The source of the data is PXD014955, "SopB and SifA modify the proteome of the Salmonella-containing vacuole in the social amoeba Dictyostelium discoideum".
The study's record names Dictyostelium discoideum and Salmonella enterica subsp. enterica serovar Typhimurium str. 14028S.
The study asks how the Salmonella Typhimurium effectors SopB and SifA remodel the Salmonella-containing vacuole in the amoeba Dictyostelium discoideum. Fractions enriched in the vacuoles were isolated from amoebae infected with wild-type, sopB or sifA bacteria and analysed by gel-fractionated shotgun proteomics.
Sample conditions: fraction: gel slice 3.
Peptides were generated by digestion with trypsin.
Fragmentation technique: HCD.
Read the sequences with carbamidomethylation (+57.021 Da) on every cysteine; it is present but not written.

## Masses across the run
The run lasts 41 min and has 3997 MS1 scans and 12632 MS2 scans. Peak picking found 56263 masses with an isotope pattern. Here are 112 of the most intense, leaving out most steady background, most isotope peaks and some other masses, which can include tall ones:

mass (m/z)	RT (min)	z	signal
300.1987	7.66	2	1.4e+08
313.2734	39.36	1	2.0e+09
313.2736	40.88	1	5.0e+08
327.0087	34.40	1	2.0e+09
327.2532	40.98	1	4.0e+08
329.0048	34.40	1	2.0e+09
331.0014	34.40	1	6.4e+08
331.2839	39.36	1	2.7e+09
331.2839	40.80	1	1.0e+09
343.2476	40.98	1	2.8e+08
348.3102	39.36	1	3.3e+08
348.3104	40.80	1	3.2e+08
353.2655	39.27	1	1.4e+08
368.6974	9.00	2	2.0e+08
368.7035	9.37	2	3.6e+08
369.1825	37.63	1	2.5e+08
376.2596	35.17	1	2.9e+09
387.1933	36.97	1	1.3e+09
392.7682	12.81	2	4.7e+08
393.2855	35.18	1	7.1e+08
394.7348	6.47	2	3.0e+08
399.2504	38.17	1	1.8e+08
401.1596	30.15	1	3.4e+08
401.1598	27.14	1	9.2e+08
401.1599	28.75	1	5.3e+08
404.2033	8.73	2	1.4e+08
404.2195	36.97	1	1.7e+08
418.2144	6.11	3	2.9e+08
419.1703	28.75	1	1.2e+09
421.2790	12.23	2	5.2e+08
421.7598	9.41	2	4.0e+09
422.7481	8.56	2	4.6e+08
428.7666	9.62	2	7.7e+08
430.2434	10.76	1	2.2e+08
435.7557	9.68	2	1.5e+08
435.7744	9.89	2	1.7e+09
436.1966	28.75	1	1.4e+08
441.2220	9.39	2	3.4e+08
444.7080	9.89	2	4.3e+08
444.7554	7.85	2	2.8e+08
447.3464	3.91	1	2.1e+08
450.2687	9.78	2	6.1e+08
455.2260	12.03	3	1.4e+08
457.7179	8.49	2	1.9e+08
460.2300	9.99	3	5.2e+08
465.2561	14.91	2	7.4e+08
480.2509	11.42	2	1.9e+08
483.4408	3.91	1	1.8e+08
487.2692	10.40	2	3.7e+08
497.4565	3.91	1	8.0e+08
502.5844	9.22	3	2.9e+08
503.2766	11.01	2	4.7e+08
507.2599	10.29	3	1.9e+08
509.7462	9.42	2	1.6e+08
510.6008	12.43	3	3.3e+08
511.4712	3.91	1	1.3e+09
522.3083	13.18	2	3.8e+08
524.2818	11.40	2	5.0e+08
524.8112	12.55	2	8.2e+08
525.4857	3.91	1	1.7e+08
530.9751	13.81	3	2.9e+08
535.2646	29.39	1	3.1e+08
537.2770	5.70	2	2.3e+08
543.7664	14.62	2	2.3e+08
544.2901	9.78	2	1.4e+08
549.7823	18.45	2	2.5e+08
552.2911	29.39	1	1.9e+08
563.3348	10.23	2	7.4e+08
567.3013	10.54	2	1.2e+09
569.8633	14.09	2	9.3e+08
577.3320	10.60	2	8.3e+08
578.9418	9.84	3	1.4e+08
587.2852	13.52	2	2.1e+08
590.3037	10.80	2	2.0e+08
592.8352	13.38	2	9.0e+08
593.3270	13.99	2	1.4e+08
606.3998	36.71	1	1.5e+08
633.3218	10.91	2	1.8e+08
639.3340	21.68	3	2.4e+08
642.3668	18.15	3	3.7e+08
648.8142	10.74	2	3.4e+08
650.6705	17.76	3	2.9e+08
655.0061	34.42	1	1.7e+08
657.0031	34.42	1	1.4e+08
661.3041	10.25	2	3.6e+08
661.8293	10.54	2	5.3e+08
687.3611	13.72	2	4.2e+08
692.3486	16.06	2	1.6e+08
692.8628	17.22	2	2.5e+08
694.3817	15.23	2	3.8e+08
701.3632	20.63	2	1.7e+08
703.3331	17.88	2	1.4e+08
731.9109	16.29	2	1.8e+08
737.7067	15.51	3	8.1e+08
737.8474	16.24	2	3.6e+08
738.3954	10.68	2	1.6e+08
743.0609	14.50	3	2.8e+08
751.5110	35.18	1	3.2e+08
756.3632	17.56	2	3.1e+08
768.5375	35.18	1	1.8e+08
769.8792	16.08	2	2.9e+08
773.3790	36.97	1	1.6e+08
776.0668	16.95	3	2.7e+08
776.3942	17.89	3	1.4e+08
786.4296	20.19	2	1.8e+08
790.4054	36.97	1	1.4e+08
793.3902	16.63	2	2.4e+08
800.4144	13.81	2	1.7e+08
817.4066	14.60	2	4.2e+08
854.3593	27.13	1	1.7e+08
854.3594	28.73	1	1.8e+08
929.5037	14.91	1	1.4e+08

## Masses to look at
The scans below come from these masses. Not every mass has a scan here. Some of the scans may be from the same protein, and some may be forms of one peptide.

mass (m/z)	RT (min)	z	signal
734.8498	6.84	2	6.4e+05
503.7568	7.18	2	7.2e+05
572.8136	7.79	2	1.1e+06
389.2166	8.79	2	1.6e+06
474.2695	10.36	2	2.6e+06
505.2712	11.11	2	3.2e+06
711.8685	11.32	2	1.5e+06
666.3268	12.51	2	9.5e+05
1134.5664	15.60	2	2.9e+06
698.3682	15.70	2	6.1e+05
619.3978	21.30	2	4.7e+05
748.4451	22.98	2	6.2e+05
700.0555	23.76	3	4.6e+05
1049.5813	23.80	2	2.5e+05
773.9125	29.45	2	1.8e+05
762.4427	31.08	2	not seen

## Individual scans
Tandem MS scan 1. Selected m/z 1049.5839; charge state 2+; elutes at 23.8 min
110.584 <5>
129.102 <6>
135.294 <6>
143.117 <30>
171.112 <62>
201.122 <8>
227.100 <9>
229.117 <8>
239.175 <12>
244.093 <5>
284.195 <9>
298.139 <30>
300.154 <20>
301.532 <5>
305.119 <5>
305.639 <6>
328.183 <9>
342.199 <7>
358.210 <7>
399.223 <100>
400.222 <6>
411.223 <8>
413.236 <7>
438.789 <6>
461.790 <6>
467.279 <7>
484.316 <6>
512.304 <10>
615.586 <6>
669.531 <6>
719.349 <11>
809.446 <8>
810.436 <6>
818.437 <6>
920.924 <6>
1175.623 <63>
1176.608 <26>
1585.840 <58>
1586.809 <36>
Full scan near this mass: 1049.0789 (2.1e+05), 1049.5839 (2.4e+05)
Matched peaks: 719.349 y6, 818.437 y7, 1175.623 y10, 1585.840 y14, 171.112 b2, 284.195 b3, 399.223 b4, 512.304 b5, 809.446 b8, 129.102 y1-H2O, 143.117 a2, 201.122 internal-VT, 227.100 internal-PE, 229.117 internal-LD, 244.093 internal-EN, 298.139 internal-PEA, 328.183 internal-VLD, 342.199 internal-LDI, 358.210 internal-LPF, 411.223 internal-IPEA
Candidate: AVLDIPEALPFLVTEENVK as its M+1 isotope - probable

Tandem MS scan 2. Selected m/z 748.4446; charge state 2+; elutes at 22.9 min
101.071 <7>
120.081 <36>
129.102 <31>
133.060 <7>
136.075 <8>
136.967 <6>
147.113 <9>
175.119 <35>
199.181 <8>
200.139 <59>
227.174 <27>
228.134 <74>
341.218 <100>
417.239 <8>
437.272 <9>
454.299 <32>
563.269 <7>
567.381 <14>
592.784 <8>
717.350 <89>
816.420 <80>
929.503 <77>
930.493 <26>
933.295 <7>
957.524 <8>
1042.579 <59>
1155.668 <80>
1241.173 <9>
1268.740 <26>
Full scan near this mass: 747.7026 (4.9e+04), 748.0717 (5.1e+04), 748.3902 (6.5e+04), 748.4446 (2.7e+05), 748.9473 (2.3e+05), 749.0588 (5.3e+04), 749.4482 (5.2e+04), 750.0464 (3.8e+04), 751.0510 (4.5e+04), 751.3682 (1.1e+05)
Matched peaks: 175.119 y1, 417.239 y3, 717.350 y6, 816.420 y7, 929.503 y8, 1042.579 y9, 1155.668 y10, 1268.740 y11, 228.134 b2, 341.218 b3, 454.299 b4, 567.381 b5, 437.272 b4-NH3, 200.139 a2, 199.181 internal-LI-CO, 227.174 internal-LI
Candidate: NLILLLVGNELER - secure

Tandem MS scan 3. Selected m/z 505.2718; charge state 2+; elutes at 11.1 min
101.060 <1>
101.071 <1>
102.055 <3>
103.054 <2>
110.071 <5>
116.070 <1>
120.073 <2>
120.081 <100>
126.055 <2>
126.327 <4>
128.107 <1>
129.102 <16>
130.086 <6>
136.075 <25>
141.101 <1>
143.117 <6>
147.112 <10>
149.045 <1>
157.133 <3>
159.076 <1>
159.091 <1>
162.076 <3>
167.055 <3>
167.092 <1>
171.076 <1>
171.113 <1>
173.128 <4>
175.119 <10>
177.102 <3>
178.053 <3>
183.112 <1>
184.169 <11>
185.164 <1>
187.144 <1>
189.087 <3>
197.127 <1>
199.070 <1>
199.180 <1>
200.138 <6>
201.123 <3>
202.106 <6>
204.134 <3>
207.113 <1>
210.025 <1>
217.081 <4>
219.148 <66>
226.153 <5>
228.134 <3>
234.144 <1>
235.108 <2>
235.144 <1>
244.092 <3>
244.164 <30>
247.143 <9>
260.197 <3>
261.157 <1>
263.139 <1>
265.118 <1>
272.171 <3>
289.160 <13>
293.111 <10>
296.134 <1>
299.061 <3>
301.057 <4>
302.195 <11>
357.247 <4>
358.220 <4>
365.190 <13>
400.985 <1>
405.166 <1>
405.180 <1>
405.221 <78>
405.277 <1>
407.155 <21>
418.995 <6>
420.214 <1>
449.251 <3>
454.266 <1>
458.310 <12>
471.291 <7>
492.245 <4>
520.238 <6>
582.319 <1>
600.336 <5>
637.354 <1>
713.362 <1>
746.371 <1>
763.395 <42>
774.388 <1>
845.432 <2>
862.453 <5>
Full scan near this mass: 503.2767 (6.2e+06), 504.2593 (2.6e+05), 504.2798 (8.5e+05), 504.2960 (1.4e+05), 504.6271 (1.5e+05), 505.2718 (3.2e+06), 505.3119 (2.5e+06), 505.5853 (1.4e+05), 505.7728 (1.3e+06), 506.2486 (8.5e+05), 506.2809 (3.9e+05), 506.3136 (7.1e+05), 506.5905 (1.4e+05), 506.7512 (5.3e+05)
Matched peaks: 147.112 y1, 244.164 y2, 357.247 y3, 471.291 y4, 600.336 y5, 763.395 y6, 247.143 b2, 129.102 y1-H2O, 130.086 y1-NH3, 226.153 y2-H2O, 454.266 y4-NH3, 582.319 y5-H2O, 746.371 y6-NH3, 219.148 a2, 200.138 internal-NL-CO, 228.134 internal-NL, 235.144 internal-VY-CO, 244.092 internal-EN, 263.139 internal-VY, 265.118 internal-YE-CO, 293.111 internal-YE, 407.155 internal-YEN, 520.238 internal-YENL, 102.055 Imm-E, 120.081 Imm-F, 136.075 Imm-Y
Candidate: FVYENLPK - secure

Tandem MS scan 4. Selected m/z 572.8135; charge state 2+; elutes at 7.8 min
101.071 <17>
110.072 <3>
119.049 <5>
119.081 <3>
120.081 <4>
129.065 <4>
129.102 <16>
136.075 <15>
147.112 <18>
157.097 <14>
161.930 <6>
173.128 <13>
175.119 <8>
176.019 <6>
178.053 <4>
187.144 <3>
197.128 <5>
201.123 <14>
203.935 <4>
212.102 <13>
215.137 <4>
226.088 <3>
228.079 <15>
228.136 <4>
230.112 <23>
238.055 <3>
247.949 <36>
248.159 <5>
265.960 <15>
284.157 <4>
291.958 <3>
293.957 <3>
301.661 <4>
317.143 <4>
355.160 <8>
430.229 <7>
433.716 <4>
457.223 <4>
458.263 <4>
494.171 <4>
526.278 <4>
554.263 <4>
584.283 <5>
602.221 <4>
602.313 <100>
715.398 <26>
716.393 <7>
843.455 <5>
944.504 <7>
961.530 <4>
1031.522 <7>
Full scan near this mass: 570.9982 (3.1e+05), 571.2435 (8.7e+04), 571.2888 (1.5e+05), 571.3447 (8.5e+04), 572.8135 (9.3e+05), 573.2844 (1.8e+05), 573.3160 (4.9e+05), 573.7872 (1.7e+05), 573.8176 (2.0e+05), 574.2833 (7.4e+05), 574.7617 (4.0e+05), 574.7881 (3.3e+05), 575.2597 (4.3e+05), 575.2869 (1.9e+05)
Matched peaks: 147.112 y1, 248.159 y2, 602.313 y5, 301.661 y5 2+, 715.398 y6, 843.455 y7, 944.504 y8, 201.123 b2, 430.229 b4, 129.102 y1-H2O, 284.157 b3-H2O, 173.128 a2, 212.102 internal-TQ-H2O, 230.112 internal-TQ, 317.143 internal-STQ, 355.160 internal-PEQ, 101.071 Imm-Q
Candidate: ISTQIPEQTK - secure

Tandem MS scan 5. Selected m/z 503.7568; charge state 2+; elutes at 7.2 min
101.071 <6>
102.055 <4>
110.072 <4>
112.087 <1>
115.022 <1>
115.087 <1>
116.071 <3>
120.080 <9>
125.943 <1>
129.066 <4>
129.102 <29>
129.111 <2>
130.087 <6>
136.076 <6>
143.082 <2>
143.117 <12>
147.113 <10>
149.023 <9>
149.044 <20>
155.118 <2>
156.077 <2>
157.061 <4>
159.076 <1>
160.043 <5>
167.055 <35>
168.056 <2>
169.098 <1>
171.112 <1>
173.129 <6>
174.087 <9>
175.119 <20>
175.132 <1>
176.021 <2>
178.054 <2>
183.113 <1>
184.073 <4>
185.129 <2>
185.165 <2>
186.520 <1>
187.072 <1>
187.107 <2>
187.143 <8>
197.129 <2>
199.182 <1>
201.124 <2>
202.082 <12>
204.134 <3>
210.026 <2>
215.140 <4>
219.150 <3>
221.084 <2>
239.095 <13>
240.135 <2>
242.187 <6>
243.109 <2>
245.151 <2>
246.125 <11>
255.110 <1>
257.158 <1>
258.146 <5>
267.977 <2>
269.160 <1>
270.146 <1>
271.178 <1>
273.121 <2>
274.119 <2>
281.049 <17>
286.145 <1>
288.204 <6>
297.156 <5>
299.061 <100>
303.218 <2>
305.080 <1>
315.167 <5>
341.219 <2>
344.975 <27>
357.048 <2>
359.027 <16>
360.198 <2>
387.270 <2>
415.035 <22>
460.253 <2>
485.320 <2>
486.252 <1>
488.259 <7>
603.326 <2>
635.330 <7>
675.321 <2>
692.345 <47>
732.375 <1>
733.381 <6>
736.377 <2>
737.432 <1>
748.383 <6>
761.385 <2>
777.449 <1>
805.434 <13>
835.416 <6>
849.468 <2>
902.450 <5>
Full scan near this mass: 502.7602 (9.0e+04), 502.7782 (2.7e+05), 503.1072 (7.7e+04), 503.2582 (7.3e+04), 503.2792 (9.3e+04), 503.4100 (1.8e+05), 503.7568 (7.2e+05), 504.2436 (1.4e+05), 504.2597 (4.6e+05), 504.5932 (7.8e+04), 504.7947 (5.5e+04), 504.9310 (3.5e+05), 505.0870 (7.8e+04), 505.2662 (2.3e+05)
Matched peaks: 175.119 y1, 360.198 y3, 488.259 y4, 635.330 y5, 692.345 y6, 805.434 y7, 202.082 b2, 315.167 b3, 675.321 y6-NH3, 184.073 b2-H2O, 297.156 b3-H2O, 174.087 a2, 240.135 internal-SIG-H2O, 258.146 internal-SIG, 101.071 Imm-Q, 112.087 Imm-R-NH3, 120.080 Imm-F
Candidate: NSIGFQNAR - secure

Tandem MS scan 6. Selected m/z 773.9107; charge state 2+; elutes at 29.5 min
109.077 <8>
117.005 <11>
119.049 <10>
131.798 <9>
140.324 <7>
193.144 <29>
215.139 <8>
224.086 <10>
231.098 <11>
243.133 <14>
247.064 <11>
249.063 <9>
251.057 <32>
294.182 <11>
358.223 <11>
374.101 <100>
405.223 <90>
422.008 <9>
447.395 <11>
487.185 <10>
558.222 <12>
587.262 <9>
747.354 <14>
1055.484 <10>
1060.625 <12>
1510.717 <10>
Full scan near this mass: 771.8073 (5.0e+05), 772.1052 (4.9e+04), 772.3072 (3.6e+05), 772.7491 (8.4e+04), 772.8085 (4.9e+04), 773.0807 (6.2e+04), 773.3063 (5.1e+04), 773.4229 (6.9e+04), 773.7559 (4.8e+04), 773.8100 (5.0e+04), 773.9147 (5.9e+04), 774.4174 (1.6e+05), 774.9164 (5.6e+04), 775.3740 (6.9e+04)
Matched peaks: 294.182 y2, 374.101 b3, 487.185 b4, 558.222 b5
Candidate: (pyro)-QDM(ox)LALQIIDIFK - probable

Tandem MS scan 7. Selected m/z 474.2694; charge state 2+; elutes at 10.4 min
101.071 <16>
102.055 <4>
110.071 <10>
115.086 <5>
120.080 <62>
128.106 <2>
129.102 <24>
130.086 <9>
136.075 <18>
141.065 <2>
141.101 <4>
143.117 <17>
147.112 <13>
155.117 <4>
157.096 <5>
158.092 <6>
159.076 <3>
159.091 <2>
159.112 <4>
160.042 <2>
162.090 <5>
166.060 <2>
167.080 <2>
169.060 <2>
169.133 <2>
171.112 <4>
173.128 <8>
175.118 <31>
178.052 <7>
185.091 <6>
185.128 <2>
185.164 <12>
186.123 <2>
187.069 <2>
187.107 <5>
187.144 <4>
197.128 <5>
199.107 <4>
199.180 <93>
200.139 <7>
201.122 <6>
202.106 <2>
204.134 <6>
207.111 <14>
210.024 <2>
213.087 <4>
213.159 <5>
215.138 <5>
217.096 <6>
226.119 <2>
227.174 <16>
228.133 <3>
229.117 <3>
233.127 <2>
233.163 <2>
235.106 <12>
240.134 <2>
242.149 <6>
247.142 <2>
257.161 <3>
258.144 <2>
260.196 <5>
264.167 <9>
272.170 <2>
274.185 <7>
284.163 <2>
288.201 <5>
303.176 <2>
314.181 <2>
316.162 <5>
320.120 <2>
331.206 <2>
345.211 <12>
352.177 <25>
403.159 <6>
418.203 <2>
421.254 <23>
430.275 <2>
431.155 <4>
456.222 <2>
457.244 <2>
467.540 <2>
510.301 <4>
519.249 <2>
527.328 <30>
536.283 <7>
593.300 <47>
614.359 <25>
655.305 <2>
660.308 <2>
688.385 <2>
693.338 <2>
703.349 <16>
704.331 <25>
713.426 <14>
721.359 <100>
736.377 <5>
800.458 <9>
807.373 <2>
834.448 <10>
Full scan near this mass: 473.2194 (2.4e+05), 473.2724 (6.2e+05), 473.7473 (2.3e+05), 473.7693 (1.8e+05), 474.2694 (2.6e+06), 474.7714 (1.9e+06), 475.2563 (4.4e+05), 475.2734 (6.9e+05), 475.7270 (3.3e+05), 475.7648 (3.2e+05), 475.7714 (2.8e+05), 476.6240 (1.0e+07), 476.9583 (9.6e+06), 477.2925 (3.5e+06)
Matched peaks: 175.118 y1, 274.185 y2, 421.254 y3, 536.283 y4, 593.300 y5, 721.359 y6, 834.448 y7, 227.174 b2, 158.092 y1-NH3, 257.161 y2-NH3, 519.249 y4-NH3, 703.349 y6-H2O, 704.331 y6-NH3, 352.177 y6-H2O 2+, 199.180 a2, 242.149 internal-IQ, 247.142 internal-FV, 320.120 internal-GDF, 101.071 Imm-Q, 120.080 Imm-F
Candidate: LIQGDFVR - secure

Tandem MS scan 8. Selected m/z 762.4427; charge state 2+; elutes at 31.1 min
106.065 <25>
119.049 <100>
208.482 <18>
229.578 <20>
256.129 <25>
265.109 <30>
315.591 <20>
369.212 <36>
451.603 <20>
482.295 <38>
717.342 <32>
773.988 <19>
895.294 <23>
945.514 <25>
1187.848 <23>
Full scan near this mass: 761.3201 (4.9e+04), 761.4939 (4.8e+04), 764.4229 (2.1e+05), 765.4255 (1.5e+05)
Matched peaks: 717.342 y6, 256.129 b2, 369.212 b3, 482.295 b4
Candidate: (fo)-NLILLLVGNELER - uncertain

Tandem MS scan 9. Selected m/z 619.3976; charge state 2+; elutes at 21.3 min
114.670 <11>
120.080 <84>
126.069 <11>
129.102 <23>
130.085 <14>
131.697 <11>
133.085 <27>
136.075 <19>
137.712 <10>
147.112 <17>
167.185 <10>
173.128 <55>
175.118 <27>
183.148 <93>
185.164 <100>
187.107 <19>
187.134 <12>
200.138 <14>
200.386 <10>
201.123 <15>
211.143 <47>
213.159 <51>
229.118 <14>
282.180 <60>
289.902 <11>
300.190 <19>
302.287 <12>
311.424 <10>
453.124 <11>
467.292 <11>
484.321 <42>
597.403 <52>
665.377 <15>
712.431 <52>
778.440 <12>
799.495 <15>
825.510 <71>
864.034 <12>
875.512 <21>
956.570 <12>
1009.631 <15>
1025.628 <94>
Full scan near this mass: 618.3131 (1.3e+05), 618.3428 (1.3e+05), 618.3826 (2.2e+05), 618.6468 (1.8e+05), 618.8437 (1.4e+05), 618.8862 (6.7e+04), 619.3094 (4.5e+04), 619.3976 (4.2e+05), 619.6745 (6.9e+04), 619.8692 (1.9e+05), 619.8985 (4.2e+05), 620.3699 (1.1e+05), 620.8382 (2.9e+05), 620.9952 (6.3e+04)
Matched peaks: 175.118 y1, 484.321 y4, 597.403 y5, 712.431 y6, 825.510 y7, 1025.628 y9, 213.159 b2, 300.190 b3, 467.292 y4-NH3, 282.180 b3-H2O, 185.164 a2, 173.128 internal-SI-CO, 183.148 internal-LP-CO, 187.107 internal-VS, 201.123 internal-SI, 211.143 internal-LP, 229.118 internal-LD
Candidate: LVSILDLPLVR - secure

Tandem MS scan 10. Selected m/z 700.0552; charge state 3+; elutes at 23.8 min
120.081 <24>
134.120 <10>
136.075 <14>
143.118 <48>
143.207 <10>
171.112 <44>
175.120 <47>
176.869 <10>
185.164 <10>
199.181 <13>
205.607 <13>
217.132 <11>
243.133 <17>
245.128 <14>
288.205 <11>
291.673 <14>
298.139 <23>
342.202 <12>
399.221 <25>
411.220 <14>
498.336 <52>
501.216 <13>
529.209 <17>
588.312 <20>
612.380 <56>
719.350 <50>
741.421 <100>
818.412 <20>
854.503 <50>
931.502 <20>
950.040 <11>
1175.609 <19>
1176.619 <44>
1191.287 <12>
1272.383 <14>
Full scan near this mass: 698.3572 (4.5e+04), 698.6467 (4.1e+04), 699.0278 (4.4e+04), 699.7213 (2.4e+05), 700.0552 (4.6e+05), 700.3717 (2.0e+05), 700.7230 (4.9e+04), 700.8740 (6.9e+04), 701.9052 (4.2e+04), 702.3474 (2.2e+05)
Matched peaks: 719.350 y6, 818.412 y7, 931.502 y8, 1175.609 y10, 588.312 y10 2+, 171.112 b2, 399.221 b4, 143.118 a2, 298.139 internal-PEA, 411.220 internal-IPEA, 120.081 Imm-F, 1176.619 y10 isotope
Candidate: AVLDIPEALPFLVTEENVK as its M+1 isotope - probable

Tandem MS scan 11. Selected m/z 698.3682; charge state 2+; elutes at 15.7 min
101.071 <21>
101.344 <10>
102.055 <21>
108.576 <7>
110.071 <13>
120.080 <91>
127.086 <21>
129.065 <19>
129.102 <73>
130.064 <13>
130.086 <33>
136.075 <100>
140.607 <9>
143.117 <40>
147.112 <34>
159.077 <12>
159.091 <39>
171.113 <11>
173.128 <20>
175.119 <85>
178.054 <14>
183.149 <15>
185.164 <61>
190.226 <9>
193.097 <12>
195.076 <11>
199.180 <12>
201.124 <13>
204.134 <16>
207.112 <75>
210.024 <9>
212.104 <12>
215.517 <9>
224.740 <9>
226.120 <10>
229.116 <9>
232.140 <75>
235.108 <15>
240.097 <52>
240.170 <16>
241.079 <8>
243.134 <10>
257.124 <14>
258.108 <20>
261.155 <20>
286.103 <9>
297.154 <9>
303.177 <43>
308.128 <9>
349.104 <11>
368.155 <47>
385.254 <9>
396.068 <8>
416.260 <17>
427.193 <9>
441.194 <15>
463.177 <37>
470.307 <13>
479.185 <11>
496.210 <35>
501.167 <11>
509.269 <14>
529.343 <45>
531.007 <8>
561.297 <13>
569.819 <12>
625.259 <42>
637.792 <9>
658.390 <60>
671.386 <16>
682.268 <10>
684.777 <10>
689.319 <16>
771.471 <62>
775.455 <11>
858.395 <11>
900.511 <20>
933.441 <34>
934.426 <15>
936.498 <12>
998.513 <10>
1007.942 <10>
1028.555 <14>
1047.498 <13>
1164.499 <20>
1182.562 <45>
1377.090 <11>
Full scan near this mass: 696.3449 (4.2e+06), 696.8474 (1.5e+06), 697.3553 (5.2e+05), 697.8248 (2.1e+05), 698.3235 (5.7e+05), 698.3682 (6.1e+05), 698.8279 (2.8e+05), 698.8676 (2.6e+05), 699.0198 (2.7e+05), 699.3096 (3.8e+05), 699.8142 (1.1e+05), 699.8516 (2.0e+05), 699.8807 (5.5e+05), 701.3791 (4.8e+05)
Matched peaks: 175.119 y1, 303.177 y2, 416.260 y3, 529.343 y4, 658.390 y5, 771.471 y6, 900.511 y7, 240.097 b2, 368.155 b3, 496.210 b4, 625.259 b5, 569.819 y9-H2O 2+, 479.185 b4-NH3, 212.104 a2, 101.071 Imm-Q, 102.055 Imm-E
Candidate: (pyro)-QQQQEIELLQR - secure

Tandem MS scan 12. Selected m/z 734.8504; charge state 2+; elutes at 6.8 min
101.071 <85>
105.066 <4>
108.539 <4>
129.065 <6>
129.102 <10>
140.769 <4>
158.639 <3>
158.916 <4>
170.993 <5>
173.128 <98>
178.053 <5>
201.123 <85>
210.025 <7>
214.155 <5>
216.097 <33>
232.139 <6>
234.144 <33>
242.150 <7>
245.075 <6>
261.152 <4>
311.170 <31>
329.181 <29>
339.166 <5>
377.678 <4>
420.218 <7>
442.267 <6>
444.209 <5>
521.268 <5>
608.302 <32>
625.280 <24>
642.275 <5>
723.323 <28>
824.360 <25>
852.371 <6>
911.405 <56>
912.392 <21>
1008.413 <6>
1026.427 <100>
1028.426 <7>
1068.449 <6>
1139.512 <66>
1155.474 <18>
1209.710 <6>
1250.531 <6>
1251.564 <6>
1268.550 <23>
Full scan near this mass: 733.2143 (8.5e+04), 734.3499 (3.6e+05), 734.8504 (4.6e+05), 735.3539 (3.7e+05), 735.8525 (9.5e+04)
Matched peaks: 232.139 y2, 420.218 y4, 521.268 y5, 608.302 y6, 723.323 y7, 824.360 y8, 911.405 y9, 1026.427 y10, 1139.512 y11, 201.123 b2, 329.181 b3, 442.267 b4, 1008.413 y10-H2O, 1250.531 y12-NH3, 625.280 y12-H2O 2+, 311.170 b3-H2O, 173.128 a2, 214.155 internal-QL-CO, 216.097 internal-SQ, 242.150 internal-QL, 444.209 internal-SQLD, 101.071 Imm-Q
Candidate: ISQLDSTDSTSTGR as its M+1 isotope - secure

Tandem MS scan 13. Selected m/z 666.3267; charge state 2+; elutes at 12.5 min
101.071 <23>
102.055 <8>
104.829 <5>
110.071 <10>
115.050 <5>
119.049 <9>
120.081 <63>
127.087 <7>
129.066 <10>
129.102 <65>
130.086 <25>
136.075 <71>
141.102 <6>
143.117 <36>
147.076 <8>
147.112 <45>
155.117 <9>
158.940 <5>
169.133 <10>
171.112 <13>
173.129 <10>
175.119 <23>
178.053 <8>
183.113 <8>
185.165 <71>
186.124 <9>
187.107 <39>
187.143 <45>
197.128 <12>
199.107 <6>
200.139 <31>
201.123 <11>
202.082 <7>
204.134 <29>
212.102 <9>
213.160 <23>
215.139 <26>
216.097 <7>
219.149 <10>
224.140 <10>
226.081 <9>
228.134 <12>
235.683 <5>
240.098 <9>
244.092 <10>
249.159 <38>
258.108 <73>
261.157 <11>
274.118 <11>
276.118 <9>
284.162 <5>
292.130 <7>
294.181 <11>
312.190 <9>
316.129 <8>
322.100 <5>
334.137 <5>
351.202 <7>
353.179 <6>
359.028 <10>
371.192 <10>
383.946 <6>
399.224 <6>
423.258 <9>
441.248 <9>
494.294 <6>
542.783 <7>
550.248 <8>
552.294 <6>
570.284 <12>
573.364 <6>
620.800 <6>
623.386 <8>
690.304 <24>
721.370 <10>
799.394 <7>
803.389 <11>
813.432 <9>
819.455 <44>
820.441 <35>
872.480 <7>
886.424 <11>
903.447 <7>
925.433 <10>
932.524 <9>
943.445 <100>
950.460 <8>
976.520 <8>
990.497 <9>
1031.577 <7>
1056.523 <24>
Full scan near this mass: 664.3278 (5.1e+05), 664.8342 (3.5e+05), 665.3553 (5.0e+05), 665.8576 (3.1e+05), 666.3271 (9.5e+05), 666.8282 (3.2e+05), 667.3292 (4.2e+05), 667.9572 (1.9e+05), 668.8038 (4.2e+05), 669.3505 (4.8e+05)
Matched peaks: 147.112 y1, 294.181 y2, 441.248 y3, 570.284 y4, 799.394 y6, 886.424 y7, 943.445 y8, 1056.523 y9, 276.118 b3, 129.102 y1-H2O, 130.086 y1-NH3, 925.433 y8-H2O, 258.108 b3-H2O, 371.192 b4-H2O, 147.076 a2, 101.071 Imm-Q, 102.055 Imm-E, 120.081 Imm-F
Candidate: SSTIGSTQEFFK - secure

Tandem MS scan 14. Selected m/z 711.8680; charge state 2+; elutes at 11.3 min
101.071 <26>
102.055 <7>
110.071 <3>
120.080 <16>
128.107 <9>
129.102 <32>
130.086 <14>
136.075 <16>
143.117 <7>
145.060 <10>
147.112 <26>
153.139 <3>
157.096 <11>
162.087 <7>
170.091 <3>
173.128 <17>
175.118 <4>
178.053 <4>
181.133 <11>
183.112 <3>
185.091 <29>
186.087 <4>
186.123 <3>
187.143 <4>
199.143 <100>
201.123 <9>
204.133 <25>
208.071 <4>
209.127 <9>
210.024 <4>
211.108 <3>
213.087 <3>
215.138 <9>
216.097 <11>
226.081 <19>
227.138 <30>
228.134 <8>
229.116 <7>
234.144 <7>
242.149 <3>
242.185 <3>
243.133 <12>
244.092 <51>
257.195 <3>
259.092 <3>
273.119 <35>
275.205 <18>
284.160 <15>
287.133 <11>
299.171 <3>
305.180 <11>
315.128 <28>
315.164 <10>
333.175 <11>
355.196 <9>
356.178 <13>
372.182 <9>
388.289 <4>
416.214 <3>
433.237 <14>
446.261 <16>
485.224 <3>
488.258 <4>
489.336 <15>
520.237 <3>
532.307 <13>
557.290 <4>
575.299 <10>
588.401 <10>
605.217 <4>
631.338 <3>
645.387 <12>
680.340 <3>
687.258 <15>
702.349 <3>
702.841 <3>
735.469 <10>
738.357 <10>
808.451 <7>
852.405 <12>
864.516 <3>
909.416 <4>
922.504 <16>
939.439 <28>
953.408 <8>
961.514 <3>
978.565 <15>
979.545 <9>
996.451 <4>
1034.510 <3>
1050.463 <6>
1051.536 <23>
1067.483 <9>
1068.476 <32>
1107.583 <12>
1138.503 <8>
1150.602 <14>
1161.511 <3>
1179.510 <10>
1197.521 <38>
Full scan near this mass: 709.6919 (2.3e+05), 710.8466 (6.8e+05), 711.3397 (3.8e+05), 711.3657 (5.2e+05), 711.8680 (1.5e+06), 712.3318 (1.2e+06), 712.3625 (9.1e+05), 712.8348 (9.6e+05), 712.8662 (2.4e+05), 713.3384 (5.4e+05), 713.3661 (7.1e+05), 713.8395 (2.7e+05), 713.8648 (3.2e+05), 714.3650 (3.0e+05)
Matched peaks: 147.112 y1, 234.144 y2, 305.180 y3, 433.237 y4, 532.307 y5, 645.387 y6, 808.451 y7, 922.504 y8, 1051.536 y9, 1150.602 y10, 145.060 b2, 273.119 b3, 372.182 b4, 129.102 y1-H2O, 130.086 y1-NH3, 416.214 y4-NH3, 1034.510 y9-NH3, 101.071 Imm-Q, 102.055 Imm-E, 136.075 Imm-Y
Candidate: SGQVENYLVQASK - secure

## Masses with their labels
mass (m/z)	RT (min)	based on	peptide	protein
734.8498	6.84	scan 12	ISQLDSTDSTSTGR as its M+1 isotope	washc5
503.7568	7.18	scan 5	NSIGFQNAR	1-phosphatidylinositol 4-kinase (Q54ZN9)
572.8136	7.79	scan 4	ISTQIPEQTK	1-phosphatidylinositol 4-kinase (Q54ZN9)
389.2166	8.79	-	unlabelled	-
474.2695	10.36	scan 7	LIQGDFVR	1-phosphatidylinositol 4-kinase (Q54ZN9)
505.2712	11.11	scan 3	FVYENLPK	1-phosphatidylinositol 4-kinase (Q54ZN9)
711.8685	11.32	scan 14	SGQVENYLVQASK	1-phosphatidylinositol 4-kinase (Q54ZN9)
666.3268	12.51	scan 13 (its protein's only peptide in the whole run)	SSTIGSTQEFFK	DDB_G0271806 (rests on one peptide)
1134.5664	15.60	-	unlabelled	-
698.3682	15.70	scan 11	(pyro)-QQQQEIELLQR	washc5
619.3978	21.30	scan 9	LVSILDLPLVR	washc5
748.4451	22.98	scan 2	NLILLLVGNELER	1-phosphatidylinositol 4-kinase (Q54ZN9)
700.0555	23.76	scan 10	AVLDIPEALPFLVTEENVK as its M+1 isotope	1-phosphatidylinositol 4-kinase (Q54ZN9)
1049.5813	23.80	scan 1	AVLDIPEALPFLVTEENVK as its M+1 isotope	1-phosphatidylinositol 4-kinase (Q54ZN9)
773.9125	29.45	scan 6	(pyro)-QDM(ox)LALQIIDIFK	1-phosphatidylinositol 4-kinase (Q54ZN9)
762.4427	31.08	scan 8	(fo)-NLILLLVGNELER (only a guess)	1-phosphatidylinositol 4-kinase (Q54ZN9), if the peptide is right

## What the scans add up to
- Scans 1, 2, 3, 4, 5, 6, 7, 10 and 14: 8 peptides of 1-phosphatidylinositol 4-kinase (DDB_G0277537, Q54ZN9). These scans cover residues 1424-1431, 1740-1752, 1763-1780, 1827-1845, 1911-1923, 2210-2222 and 2281-2289 of its 2460 residues. Scan 8 may belong here too.
- Scans 9, 11 and 12: 3 peptides of WASH complex subunit 5 (washc5, Q54IR8). These scans cover residues 471-484, 577-587 and 728-738 of its 1164 residues.